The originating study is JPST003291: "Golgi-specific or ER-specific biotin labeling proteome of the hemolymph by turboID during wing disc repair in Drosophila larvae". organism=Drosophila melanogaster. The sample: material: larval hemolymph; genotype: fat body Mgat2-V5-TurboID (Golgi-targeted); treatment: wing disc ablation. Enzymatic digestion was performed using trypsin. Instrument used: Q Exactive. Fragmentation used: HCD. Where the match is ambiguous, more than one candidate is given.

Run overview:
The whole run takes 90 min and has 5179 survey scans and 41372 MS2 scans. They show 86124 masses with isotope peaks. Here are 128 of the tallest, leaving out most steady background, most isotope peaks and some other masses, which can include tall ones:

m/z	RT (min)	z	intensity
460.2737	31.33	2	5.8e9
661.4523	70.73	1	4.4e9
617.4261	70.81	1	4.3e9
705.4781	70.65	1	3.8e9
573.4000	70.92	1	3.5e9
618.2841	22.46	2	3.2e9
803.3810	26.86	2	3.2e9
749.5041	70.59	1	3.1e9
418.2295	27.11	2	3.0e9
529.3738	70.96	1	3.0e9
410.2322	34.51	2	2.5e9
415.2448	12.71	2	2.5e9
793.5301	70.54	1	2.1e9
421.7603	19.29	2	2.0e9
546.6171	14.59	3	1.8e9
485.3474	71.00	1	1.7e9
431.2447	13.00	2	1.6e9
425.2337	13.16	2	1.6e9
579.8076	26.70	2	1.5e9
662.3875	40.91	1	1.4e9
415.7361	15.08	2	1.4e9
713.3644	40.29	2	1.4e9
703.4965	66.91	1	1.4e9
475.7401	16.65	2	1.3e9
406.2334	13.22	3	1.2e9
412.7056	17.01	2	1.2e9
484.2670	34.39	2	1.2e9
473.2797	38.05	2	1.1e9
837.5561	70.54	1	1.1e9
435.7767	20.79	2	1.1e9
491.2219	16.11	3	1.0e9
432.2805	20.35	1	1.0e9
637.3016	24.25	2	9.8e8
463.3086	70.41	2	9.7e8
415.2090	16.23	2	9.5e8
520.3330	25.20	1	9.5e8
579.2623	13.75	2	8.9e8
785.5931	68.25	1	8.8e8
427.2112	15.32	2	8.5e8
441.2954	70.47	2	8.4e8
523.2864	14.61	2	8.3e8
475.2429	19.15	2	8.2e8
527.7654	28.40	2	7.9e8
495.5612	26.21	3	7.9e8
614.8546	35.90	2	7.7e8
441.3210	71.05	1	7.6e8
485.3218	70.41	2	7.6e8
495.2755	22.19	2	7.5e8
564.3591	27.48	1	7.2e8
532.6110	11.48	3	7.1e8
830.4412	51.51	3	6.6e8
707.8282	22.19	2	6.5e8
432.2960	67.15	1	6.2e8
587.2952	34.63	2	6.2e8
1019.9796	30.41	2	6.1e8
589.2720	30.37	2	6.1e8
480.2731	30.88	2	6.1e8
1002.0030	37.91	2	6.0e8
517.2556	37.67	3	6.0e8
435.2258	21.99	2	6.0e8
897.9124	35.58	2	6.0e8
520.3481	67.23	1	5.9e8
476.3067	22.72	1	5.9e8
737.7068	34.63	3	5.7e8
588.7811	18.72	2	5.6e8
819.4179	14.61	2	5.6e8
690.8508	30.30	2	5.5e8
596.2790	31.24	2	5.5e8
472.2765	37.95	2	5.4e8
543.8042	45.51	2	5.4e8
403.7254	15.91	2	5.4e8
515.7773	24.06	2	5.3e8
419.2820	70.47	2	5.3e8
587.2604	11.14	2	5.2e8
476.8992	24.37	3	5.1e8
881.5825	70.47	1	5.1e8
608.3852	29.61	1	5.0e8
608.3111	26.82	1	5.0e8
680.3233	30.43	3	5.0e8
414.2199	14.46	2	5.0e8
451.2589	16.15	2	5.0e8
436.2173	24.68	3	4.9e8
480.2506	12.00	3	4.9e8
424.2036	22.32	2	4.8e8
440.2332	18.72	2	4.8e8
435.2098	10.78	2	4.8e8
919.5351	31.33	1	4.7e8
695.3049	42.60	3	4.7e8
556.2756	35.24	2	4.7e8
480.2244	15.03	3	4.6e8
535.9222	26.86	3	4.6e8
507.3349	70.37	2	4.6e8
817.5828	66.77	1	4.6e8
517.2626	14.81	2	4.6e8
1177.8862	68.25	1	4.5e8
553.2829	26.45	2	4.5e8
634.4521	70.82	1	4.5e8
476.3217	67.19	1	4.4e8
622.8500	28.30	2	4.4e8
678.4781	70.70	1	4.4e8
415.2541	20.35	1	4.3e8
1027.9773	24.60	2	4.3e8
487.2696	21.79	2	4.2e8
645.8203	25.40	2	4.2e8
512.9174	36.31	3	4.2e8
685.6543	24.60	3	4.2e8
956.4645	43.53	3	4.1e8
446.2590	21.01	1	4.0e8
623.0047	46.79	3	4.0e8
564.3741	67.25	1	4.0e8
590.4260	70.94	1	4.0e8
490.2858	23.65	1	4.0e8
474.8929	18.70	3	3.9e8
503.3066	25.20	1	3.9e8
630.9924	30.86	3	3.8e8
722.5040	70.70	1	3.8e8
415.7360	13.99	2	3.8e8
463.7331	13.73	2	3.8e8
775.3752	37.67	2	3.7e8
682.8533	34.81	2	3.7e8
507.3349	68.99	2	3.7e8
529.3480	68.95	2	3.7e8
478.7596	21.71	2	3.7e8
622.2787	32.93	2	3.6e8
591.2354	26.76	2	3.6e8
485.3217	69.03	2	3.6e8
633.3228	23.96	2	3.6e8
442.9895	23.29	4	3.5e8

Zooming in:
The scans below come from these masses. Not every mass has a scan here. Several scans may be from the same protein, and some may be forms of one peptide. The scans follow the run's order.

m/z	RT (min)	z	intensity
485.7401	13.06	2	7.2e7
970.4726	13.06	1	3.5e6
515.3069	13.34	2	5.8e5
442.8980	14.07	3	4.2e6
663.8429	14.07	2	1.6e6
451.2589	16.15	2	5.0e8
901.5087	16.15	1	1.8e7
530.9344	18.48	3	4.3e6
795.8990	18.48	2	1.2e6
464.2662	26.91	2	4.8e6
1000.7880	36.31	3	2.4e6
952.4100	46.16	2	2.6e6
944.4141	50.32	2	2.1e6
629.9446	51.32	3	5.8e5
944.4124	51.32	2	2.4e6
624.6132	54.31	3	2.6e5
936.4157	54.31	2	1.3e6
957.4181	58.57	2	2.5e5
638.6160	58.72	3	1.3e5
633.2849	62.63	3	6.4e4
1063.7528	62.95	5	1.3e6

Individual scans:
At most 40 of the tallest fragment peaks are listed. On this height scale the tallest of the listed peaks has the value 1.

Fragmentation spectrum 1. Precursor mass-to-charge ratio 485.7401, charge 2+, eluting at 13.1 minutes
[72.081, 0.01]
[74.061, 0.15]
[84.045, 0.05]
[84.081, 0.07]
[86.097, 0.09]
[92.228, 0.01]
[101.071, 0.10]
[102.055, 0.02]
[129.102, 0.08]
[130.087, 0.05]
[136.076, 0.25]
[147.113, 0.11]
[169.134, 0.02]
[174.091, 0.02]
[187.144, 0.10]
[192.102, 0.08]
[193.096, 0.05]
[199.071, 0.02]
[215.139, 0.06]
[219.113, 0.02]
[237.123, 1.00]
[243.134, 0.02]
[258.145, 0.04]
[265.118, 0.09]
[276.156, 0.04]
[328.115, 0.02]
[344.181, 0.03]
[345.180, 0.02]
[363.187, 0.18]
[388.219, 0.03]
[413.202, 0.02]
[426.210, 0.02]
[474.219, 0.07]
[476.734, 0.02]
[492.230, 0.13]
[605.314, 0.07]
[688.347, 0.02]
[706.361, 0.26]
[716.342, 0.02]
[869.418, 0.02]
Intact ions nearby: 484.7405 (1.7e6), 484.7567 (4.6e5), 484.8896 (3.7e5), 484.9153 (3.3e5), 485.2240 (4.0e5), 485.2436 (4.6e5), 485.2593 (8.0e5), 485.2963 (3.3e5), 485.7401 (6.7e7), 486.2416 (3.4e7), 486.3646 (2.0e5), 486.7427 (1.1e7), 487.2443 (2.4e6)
Fragment ions:
- 147.113: y1
- 276.156: y2
- 363.187: y3
- 492.230: y4
- 605.314: y5
- 706.361: y6
- 869.418: y7
- 265.118: b2
- 129.102: y1-H2O
- 130.087: y1-NH3
- 258.145: y2-H2O
- 345.180: y3-H2O
- 474.219: y4-H2O
- 688.347: y6-H2O
- 426.210: y7-H2O++
- 74.061: a1
- 237.123: a2
- 476.734: p-H2O++
- 187.144: internal TI-CO
- 215.139: internal TI
- 243.134: internal IE
- 344.181: internal TIE
- 84.045: imm E-H2O
- 84.081: imm K-NH3
- 86.097: imm L/I
- 102.055: imm E
- 136.076: imm Y
Peptide matches:
  TYTIESEK 99%
From: Larval serum protein 1 beta chain (Lsp1beta, P11996)

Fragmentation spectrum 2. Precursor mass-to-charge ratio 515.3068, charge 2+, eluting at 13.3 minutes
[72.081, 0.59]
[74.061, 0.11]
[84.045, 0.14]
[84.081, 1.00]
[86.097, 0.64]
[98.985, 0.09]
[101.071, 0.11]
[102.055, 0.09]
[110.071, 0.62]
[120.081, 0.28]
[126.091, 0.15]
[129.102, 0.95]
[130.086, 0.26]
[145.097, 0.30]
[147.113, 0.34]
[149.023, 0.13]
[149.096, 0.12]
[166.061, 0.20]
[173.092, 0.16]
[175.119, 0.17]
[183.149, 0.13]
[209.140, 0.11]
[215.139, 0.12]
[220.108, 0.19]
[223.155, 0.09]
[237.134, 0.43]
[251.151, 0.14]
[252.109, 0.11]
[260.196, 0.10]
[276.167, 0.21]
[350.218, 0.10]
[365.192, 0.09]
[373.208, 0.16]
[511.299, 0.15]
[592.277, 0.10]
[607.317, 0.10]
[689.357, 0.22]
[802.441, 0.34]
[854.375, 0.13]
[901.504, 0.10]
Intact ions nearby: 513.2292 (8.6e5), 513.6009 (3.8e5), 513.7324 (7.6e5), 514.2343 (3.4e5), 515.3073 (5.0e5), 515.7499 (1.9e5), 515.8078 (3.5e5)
Fragment ions:
- 175.119: y1
- 689.357: y6
- 802.441: y7
- 901.504: y8
- 72.081: imm V
- 84.045: imm E-H2O
- 84.081: imm K-NH3
- 86.097: imm L/I
- 102.055: imm E
Peptide matches:
  KVISLAENR 85%
From: Larval serum protein 1 beta chain (Lsp1beta, P11996)

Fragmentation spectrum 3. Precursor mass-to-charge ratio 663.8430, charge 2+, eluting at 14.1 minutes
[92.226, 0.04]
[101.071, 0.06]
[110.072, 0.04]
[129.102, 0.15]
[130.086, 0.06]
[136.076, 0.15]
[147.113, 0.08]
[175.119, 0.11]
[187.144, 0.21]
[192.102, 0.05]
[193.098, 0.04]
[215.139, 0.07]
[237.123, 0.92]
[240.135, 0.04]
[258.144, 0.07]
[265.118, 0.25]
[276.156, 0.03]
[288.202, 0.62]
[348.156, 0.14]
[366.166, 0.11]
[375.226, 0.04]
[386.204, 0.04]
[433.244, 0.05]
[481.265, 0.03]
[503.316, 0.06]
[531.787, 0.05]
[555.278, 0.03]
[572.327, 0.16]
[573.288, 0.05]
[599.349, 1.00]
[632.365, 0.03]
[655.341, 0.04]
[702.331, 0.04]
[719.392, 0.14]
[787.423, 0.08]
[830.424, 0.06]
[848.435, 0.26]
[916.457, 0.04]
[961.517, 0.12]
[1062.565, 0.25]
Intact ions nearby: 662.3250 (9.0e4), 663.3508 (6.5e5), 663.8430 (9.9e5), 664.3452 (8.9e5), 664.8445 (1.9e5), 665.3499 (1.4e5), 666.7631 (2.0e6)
Against scan 1, this peptide measures about 356.21 Da heavier. Recurring here: scan 1's b2, y1 and y2. Moved by the same mass: that scan's y3 to 719.392 (y6 here), y4 to 848.435 (y7 here), y5 to 961.517 (y8 here), y6 to 1062.565 (y9 here).
Fragment ions:
- 147.113: y1
- 276.156: y2
- 375.226: y3
- 503.316: y4
- 632.365: y5
- 719.392: y6
- 848.435: y7
- 961.517: y8
- 481.265: y8++
- 1062.565: y9
- 531.787: y9++
- 265.118: b2
- 366.166: b3
- 129.102: y1-H2O
- 130.086: y1-NH3
- 258.144: y2-H2O
- 830.424: y7-H2O
- 348.156: b3-H2O
- 237.123: a2
- 187.144: internal TI-CO
- 215.139: internal TI
- 136.076: imm Y
Peptide matches:
  TYTIESEKVEK 99%
From: Larval serum protein 1 beta chain (Lsp1beta, P11996)

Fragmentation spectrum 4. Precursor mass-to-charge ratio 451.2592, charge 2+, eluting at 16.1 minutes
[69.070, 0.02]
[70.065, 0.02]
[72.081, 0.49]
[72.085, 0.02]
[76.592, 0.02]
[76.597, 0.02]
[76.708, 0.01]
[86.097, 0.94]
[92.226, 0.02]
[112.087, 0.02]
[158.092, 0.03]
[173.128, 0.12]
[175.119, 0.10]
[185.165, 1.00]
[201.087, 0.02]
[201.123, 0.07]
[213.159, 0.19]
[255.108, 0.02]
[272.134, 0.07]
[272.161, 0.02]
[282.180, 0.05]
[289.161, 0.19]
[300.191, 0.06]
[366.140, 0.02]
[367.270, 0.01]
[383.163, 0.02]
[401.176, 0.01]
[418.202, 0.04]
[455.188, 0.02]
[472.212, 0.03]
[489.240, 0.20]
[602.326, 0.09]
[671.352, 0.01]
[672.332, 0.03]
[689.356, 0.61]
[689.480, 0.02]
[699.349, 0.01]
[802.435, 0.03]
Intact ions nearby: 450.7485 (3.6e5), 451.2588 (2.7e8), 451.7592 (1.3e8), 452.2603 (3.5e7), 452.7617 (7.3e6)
Against scan 2, the neutral mass is about 128.10 Da lighter. The peaks in common include that scan's y1, y6 and y7.
Fragment ions:
- 175.119: y1
- 289.161: y2
- 418.202: y3
- 489.240: y4
- 602.326: y5
- 689.356: y6
- 802.435: y7
- 213.159: b2
- 300.191: b3
- 158.092: y1-NH3
- 272.134: y2-NH3
- 401.176: y3-NH3
- 472.212: y4-NH3
- 671.352: y6-H2O
- 672.332: y6-NH3
- 282.180: b3-H2O
- 185.165: a2
- 173.128: internal IS-CO
- 201.087: internal AE
- 201.123: internal IS
- 272.161: internal SLA
- 72.081: imm V
- 86.097: imm L/I
- 112.087: imm R-NH3
Peptide matches:
  VISLAENR 99%
From: Larval serum protein 1 beta chain (Lsp1beta, P11996)

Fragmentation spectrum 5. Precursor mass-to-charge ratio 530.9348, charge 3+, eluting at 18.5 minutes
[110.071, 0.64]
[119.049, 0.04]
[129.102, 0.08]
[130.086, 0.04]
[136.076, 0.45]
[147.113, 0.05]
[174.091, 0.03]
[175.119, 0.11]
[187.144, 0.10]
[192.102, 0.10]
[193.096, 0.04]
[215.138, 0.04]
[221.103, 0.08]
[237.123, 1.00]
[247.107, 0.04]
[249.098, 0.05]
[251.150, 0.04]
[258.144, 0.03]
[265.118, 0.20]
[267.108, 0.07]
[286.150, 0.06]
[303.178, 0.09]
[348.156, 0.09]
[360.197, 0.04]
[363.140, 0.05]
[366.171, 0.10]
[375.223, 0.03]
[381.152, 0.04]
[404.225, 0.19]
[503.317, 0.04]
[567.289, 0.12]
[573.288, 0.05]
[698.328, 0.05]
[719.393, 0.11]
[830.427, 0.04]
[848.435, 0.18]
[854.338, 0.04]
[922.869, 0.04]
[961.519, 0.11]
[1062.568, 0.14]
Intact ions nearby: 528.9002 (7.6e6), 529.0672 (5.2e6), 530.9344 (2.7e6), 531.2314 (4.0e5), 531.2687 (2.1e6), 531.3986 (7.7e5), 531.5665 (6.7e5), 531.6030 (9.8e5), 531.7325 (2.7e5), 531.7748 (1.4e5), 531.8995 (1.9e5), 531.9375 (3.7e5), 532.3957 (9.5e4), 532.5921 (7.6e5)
Compared with scan 3, this peptide measures about 264.11 Da heavier. Recurring here: that scan's b2, y1, y3, y4, y6, y7, y8 and y9.
Fragment ions:
- 147.113: y1
- 375.223: y3
- 503.317: y4
- 719.393: y6
- 360.197: y6++
- 848.435: y7
- 961.519: y8
- 1062.568: y9
- 265.118: b2
- 129.102: y1-H2O
- 130.086: y1-NH3
- 258.144: y2-H2O
- 830.427: y7-H2O
- 247.107: b2-H2O
- 348.156: b3-H2O
- 237.123: a2
- 187.144: internal TI-CO
- 215.138: internal TI
- 136.076: imm Y
Peptide matches:
  TYTYTIESEKVEK 99%
From: Larval serum protein 1 beta chain (Lsp1beta, P11996)

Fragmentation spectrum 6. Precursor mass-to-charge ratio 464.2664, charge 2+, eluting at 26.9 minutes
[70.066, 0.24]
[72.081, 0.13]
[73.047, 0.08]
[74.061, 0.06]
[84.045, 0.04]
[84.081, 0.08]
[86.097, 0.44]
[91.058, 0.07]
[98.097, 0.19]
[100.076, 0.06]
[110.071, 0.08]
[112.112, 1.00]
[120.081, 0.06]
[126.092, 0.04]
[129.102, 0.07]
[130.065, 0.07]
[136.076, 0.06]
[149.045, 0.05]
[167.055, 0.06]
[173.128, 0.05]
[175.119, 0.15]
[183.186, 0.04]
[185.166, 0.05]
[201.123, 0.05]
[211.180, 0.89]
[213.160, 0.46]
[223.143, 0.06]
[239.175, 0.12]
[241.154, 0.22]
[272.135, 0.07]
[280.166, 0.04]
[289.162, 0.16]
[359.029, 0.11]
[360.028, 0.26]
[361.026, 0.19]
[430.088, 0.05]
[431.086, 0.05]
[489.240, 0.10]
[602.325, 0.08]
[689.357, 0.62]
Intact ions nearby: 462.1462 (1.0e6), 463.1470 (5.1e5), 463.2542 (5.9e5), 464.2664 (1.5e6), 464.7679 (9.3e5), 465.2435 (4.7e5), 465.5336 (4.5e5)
Relative to scan 4, this peptide measures about 26.01 Da heavier. Shared peaks include that scan's y1, y2, y4, y5 and y6. Shifted by that mass: that scan's b2 to 239.175.
Fragment ions:
- 175.119: y1
- 289.162: y2
- 489.240: y4
- 602.325: y5
- 689.357: y6
- 126.092: b1
- 239.175: b2
- 272.135: y2-NH3
- 98.097: a1
- 211.180: a2
- 173.128: internal IS-CO
- 201.123: internal IS
- 72.081: imm V
- 84.045: imm E-H2O
- 86.097: imm L/I
Peptide matches:
  (+26)-VISLAENR 80%
From: Larval serum protein 1 beta chain (Lsp1beta, P11996), if the peptide is right

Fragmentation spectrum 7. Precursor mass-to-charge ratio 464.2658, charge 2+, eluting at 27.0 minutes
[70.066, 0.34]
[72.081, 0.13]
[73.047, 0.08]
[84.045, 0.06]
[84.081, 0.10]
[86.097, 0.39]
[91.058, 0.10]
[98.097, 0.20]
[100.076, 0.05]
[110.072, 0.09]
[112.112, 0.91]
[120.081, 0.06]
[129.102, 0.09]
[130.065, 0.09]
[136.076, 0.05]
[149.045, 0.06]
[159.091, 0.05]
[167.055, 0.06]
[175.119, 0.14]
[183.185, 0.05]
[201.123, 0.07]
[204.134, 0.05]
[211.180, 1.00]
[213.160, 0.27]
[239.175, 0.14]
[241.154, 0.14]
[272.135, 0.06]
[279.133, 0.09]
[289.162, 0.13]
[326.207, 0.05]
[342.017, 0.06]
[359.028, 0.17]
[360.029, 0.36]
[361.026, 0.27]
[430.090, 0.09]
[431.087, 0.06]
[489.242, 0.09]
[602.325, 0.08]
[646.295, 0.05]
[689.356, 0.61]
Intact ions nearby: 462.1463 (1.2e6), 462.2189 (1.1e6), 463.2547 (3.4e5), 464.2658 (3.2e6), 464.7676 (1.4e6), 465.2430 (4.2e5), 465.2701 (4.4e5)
Compared with scan 4, the neutral mass is about 26.01 Da heavier. The peaks in common include scan 4's y1, y2, y4, y5 and y6. Moved by the same mass: that scan's b2 to 239.175, b3 to 326.207.
Fragment ions:
- 175.119: y1
- 289.162: y2
- 489.242: y4
- 602.325: y5
- 689.356: y6
- 239.175: b2
- 326.207: b3
- 272.135: y2-NH3
- 98.097: a1
- 211.180: a2
- 201.123: internal IS
- 72.081: imm V
- 84.045: imm E-H2O
- 86.097: imm L/I
Peptide matches:
  (+26)-VISLAENR 80%
From: Larval serum protein 1 beta chain (Lsp1beta, P11996), if the peptide is right

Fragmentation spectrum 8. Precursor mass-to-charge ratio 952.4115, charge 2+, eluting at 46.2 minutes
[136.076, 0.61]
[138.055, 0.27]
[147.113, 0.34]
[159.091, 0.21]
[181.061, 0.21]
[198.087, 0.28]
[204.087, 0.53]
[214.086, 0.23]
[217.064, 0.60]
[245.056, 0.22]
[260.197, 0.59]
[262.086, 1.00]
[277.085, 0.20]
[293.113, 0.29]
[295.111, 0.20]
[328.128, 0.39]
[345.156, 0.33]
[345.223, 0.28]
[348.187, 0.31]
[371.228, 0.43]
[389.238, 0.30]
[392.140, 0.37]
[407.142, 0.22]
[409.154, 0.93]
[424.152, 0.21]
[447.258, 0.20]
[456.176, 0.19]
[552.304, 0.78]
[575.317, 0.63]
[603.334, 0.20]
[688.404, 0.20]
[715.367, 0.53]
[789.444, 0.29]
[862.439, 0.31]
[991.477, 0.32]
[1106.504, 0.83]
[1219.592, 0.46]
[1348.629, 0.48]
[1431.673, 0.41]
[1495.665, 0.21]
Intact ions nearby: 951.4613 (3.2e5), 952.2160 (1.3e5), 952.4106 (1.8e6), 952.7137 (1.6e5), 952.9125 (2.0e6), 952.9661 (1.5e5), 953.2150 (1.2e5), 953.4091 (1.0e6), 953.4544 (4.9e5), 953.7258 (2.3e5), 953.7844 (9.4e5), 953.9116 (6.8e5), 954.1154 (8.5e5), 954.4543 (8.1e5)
Fragment ions:
- 147.113: y1
- 260.197: y2
- 389.238: y3
- 552.304: y4
- 715.367: y5
- 862.439: y6
- 991.477: y7
- 1106.504: y8
- 1219.592: y9
- 1348.629: y10
- 1495.665: y11
- 262.086: b2
- 409.154: b3
- 371.228: y3-H2O
- 1431.673: y11-CH4SO
- 198.087: b2-CH4SO
- 345.156: b3-CH4SO
- 277.085: internal M(ox)E
- 293.113: internal YE
- 295.111: internal FM(ox)
- 424.152: internal FM(ox)E
- 456.176: internal YYE
- 136.076: imm Y
Peptide matches:
  M(ox)NFM(ox)EIDEFYYELK 99%
From: Larval serum protein 1 beta chain (Lsp1beta, P11996)

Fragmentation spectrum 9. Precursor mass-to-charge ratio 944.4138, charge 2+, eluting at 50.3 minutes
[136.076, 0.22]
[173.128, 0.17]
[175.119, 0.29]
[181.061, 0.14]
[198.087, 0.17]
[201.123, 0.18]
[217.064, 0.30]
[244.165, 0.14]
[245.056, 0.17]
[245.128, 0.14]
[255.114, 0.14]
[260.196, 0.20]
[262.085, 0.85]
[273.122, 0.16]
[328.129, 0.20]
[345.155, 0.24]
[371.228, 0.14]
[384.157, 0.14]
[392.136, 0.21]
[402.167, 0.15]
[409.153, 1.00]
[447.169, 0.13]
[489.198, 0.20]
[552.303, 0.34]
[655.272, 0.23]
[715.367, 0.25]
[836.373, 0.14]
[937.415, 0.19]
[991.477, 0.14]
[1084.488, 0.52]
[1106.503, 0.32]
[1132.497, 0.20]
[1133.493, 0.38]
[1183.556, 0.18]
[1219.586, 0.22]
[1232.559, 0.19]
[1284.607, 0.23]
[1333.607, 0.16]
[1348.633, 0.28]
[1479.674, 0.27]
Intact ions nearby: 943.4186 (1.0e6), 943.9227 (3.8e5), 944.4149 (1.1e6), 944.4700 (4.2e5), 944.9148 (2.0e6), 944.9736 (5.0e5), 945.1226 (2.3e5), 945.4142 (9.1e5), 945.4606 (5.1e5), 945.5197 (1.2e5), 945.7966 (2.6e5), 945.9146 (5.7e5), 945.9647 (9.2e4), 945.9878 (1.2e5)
Relative to scan 8, this peptide measures about 16.00 Da lighter. Recurring here: scan 8's b3, y2, y4, y5, y7, y8, y9 and y10. Moved by the same mass: that scan's y11 to 1479.674.
Fragment ions:
- 260.196: y2
- 552.303: y4
- 715.367: y5
- 991.477: y7
- 1106.503: y8
- 1219.586: y9
- 1348.633: y10
- 1479.674: y11
- 262.085: b2
- 409.153: b3
- 371.228: y3-H2O
- 198.087: b2-CH4SO
- 245.056: b2-NH3
- 345.155: b3-CH4SO
- 489.198: internal MEID
- 136.076: imm Y
Peptide matches:
  M(ox)NFMEIDEFYYELK 99%
From: Larval serum protein 1 beta chain (Lsp1beta, P11996)

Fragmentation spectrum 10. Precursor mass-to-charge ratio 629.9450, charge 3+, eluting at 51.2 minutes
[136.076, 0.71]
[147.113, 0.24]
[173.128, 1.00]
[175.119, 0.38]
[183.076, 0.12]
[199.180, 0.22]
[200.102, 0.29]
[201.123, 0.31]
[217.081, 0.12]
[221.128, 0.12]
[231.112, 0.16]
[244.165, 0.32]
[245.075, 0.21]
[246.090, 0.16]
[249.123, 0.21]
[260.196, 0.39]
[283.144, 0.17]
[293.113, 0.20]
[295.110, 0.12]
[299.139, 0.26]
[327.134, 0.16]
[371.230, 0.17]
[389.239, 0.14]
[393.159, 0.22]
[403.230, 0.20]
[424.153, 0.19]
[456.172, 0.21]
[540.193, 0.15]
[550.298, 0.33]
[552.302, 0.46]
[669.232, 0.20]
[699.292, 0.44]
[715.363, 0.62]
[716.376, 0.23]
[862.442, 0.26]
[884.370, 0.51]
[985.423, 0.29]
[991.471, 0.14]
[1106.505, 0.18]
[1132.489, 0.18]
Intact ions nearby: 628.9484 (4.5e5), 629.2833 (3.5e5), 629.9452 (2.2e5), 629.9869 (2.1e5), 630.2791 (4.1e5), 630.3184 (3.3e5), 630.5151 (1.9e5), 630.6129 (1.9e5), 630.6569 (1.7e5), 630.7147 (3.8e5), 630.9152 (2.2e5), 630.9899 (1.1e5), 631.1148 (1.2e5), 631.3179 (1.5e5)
The same neutral mass as scan 9, at another charge. A modification may sit on another residue here, which would move the fragments between the two sites. Shared peaks include scan 9's y2, y4, y5, y7 and y8.
Fragment ions:
- 147.113: y1
- 260.196: y2
- 389.239: y3
- 552.302: y4
- 715.363: y5
- 991.471: y7
- 1106.505: y8
- 246.090: b2
- 393.159: b3
- 540.193: b4
- 669.232: b5
- 371.230: y3-H2O
- 424.153: internal FM(ox)E
- 456.172: internal YYE
- 136.076: imm Y
Peptide matches:
  MNFM(ox)EIDEFYYELK 99%
From: Larval serum protein 1 beta chain (Lsp1beta, P11996)

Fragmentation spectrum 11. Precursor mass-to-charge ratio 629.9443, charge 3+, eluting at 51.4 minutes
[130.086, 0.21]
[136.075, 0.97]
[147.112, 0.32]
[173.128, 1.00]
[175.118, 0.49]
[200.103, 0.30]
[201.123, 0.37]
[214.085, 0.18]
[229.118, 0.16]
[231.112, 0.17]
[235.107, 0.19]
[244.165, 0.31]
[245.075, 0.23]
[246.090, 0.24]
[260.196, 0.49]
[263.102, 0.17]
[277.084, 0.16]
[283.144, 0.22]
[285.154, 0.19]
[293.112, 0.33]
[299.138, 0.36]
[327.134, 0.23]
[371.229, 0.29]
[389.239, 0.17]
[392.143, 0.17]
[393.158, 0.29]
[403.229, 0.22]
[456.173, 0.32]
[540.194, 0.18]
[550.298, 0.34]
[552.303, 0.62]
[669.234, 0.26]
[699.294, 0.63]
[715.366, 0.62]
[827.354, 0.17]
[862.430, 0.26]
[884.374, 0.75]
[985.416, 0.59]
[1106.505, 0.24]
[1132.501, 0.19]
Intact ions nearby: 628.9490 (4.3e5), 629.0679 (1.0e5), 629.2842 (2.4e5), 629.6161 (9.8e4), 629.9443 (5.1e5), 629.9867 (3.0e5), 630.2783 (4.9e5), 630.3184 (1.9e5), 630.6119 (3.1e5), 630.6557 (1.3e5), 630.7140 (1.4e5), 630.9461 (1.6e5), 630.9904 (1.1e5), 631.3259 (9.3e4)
Same neutral mass as scan 9, at another charge. A modification may sit on another residue here, which would move the fragments between the two sites. Shared peaks include that scan's y2, y4, y5 and y8.
Fragment ions:
- 147.112: y1
- 260.196: y2
- 389.239: y3
- 552.303: y4
- 715.366: y5
- 862.430: y6
- 1106.505: y8
- 246.090: b2
- 393.158: b3
- 540.194: b4
- 669.234: b5
- 130.086: y1-NH3
- 371.229: y3-H2O
- 392.143: internal DEF
- 456.173: internal YYE
- 136.075: imm Y
Peptide matches:
  MNFM(ox)EIDEFYYELK 99%
From: Larval serum protein 1 beta chain (Lsp1beta, P11996)

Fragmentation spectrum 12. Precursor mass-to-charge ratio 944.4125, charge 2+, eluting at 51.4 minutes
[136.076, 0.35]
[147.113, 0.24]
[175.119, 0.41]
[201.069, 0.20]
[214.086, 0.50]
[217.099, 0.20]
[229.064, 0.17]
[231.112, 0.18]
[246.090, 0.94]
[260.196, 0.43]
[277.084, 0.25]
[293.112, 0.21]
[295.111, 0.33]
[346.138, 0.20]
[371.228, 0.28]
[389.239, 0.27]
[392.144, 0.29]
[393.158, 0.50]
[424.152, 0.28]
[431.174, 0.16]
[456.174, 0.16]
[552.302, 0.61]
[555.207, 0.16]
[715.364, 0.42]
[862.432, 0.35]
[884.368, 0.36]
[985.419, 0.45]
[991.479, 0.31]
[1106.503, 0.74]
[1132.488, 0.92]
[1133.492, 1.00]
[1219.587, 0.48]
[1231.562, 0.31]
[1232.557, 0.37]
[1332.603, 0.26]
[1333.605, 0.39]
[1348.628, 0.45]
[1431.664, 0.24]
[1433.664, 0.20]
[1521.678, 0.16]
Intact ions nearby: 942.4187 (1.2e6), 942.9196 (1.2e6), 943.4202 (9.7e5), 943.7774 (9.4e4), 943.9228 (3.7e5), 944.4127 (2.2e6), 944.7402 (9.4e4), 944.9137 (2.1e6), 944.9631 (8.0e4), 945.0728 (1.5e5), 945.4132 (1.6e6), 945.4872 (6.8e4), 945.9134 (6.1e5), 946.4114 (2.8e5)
Same neutral mass as scan 11, in a different charge state and at about the same time. The peaks in common include that scan's b3, y1, y2, y3, y4, y5, y6 and y8.
Fragment ions:
- 147.113: y1
- 260.196: y2
- 389.239: y3
- 552.302: y4
- 715.364: y5
- 862.432: y6
- 991.479: y7
- 1106.503: y8
- 1219.587: y9
- 1348.628: y10
- 246.090: b2
- 393.158: b3
- 371.228: y3-H2O
- 1431.664: y11-CH4SO
- 229.064: b2-NH3
- 277.084: internal M(ox)E
- 293.112: internal YE
- 295.111: internal FM(ox)
- 392.144: internal DEF
- 424.152: internal FM(ox)E
- 456.174: internal YYE
- 555.207: internal DEFY
- 136.076: imm Y
Peptide matches:
  MNFM(ox)EIDEFYYELK 99%
From: Larval serum protein 1 beta chain (Lsp1beta, P11996)

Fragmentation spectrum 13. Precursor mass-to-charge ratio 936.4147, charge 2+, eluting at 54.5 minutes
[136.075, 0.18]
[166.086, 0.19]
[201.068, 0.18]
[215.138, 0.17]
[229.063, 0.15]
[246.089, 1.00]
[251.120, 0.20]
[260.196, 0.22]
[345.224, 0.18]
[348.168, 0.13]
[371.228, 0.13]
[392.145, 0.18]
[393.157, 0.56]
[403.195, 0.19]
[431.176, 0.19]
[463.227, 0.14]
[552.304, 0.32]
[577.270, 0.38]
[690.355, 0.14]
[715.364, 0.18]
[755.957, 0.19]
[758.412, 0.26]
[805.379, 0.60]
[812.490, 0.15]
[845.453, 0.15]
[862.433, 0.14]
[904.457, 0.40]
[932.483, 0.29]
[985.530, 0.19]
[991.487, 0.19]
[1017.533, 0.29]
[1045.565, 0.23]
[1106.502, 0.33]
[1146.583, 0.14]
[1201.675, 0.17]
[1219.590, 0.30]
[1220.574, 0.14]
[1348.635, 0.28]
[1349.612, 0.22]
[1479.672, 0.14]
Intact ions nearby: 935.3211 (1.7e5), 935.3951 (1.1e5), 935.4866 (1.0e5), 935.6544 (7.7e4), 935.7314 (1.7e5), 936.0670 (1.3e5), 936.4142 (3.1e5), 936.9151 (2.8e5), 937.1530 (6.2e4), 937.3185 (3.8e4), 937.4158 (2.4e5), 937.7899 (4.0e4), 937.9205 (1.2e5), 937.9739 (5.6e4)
Against scan 12, this peptide measures about 16.00 Da lighter. Recurring here: that scan's y2, y4, y5, y6, y7, y8, y9 and y10.
Fragment ions:
- 260.196: y2
- 552.304: y4
- 715.364: y5
- 862.433: y6
- 991.487: y7
- 1106.502: y8
- 1219.590: y9
- 1348.635: y10
- 1479.672: y11
- 246.089: b2
- 393.157: b3
- 371.228: y3-H2O
- 229.063: b2-NH3
- 392.145: internal DEF
- 136.075: imm Y
Peptide matches:
  MNFMEIDEFYYELK 99%
From: Larval serum protein 1 beta chain (Lsp1beta, P11996)

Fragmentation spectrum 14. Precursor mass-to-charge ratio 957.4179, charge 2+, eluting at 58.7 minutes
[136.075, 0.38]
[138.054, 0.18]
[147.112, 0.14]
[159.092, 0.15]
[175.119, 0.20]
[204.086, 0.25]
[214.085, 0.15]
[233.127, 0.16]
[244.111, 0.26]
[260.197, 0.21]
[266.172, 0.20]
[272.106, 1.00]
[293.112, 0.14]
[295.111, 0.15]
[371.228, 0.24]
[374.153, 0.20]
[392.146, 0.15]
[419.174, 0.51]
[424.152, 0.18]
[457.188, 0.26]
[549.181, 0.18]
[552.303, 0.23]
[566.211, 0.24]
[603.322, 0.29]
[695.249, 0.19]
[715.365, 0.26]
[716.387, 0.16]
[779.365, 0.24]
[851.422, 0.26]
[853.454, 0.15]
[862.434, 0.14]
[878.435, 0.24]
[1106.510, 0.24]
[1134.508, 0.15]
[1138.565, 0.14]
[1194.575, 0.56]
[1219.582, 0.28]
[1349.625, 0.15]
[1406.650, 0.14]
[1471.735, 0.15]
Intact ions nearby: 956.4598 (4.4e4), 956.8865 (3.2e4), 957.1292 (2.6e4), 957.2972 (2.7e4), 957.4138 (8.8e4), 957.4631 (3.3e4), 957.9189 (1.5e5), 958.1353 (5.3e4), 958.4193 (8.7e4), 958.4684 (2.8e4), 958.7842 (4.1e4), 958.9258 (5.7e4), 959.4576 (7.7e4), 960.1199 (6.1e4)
Against scan 8, the neutral mass is about 10.01 Da heavier. Shared peaks include scan 8's y1, y2, y4, y5, y6, y8 and y9. Shifted by that mass: that scan's b2 to 272.106, b3 to 419.174.
Fragment ions:
- 147.112: y1
- 260.197: y2
- 552.303: y4
- 715.365: y5
- 862.434: y6
- 1106.510: y8
- 1219.582: y9
- 272.106: b2
- 419.174: b3
- 566.211: b4
- 695.249: b5
- 371.228: y3-H2O
- 549.181: b4-NH3
- 244.111: a2
- 293.112: internal YE
- 295.111: internal FM(ox)
- 392.146: internal DEF
- 424.152: internal FM(ox)E
- 136.075: imm Y
Peptide matches:
  (+26)-MNFM(ox)EIDEFYYELK 90%
From: Larval serum protein 1 beta chain (Lsp1beta, P11996)

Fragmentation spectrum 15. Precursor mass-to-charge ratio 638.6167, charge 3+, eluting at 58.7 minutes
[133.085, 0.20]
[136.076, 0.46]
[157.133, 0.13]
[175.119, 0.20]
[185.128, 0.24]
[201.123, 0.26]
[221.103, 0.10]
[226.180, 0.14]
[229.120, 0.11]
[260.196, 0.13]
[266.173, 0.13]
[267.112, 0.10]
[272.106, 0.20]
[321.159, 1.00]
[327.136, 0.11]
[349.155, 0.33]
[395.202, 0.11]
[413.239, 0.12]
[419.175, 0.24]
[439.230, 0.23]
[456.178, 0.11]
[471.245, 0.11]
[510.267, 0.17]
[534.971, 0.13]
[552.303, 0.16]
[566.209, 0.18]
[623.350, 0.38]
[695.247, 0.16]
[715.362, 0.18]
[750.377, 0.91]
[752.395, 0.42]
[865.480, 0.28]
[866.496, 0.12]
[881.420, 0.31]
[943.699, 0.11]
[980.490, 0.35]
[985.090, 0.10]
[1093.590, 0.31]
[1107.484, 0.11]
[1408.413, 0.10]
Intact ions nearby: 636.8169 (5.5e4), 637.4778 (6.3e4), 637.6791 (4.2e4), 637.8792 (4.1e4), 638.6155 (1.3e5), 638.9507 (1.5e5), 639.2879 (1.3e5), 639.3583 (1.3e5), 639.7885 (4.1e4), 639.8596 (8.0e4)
The same neutral mass as scan 14, in a different charge state and at about the same time. Shared peaks include that scan's b2, b3, b4, b5, y2, y4 and y5.
Fragment ions:
- 260.196: y2
- 552.303: y4
- 715.362: y5
- 272.106: b2
- 419.175: b3
- 566.209: b4
- 695.247: b5
- 136.076: imm Y
Peptide matches:
  (+26)-MNFM(ox)EIDEFYYELK 90%
From: Larval serum protein 1 beta chain (Lsp1beta, P11996)

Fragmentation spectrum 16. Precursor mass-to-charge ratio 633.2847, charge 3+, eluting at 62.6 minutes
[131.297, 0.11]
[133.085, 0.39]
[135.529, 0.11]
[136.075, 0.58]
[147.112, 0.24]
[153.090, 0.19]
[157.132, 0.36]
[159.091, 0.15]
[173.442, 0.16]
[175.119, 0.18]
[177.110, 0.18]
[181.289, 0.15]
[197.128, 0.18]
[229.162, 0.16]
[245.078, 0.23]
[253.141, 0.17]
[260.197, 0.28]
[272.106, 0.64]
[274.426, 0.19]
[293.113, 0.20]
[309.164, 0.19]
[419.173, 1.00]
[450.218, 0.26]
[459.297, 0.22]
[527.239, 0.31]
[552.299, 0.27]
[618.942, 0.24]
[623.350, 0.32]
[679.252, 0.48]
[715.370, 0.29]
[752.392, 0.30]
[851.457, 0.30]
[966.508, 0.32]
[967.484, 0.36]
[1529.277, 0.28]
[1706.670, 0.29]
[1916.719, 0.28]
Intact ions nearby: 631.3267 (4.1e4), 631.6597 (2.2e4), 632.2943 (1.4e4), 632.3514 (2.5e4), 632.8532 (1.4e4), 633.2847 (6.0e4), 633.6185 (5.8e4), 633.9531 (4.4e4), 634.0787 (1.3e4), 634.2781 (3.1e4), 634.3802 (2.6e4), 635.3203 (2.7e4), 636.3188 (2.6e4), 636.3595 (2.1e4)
Relative to scan 14, the neutral mass is about 15.99 Da lighter. Recurring here: that scan's b2, b3, y1, y2, y4 and y5. Shifted by that mass: scan 14's b5 to 679.252.
Fragment ions:
- 147.112: y1
- 260.197: y2
- 552.299: y4
- 715.370: y5
- 272.106: b2
- 419.173: b3
- 679.252: b5
- 136.075: imm Y
Peptide matches:
  (+26)-MNFMEIDEFYYELK 90%
From: Larval serum protein 1 beta chain (Lsp1beta, P11996)

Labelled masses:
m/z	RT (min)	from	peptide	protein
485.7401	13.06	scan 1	TYTIESEK	Lsp1beta
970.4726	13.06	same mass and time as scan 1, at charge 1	TYTIESEK	Lsp1beta
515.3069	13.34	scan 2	KVISLAENR	Lsp1beta
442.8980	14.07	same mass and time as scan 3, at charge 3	TYTIESEKVEK	Lsp1beta
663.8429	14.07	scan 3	TYTIESEKVEK	Lsp1beta
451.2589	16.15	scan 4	VISLAENR	Lsp1beta
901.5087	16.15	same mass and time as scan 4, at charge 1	VISLAENR	Lsp1beta
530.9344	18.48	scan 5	TYTYTIESEKVEK	Lsp1beta
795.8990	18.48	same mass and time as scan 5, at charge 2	TYTYTIESEKVEK	Lsp1beta
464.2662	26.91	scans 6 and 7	(+26)-VISLAENR (uncertain)	Lsp1beta, if the peptide is right
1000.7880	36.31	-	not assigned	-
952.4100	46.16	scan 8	M(ox)NFM(ox)EIDEFYYELK	Lsp1beta
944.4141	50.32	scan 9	M(ox)NFMEIDEFYYELK	Lsp1beta
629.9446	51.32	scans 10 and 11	MNFM(ox)EIDEFYYELK	Lsp1beta
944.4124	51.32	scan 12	MNFM(ox)EIDEFYYELK	Lsp1beta
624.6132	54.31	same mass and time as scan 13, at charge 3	MNFMEIDEFYYELK	Lsp1beta
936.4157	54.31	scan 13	MNFMEIDEFYYELK	Lsp1beta
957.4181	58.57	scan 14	(+26)-MNFM(ox)EIDEFYYELK	Lsp1beta
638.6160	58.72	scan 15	(+26)-MNFM(ox)EIDEFYYELK	Lsp1beta
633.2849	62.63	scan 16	(+26)-MNFMEIDEFYYELK	Lsp1beta
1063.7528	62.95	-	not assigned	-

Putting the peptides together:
- Scans 1, 2, 3, 4, 5, 8, 9, 10, 11, 12, 13, 14, 15 and 16: 6 peptides of Larval serum protein 1 beta chain (Lsp1beta, P11996). These scans cover residues 571-583 and 599-621 of its 789 residues. Scans 6 and 7 may belong here too.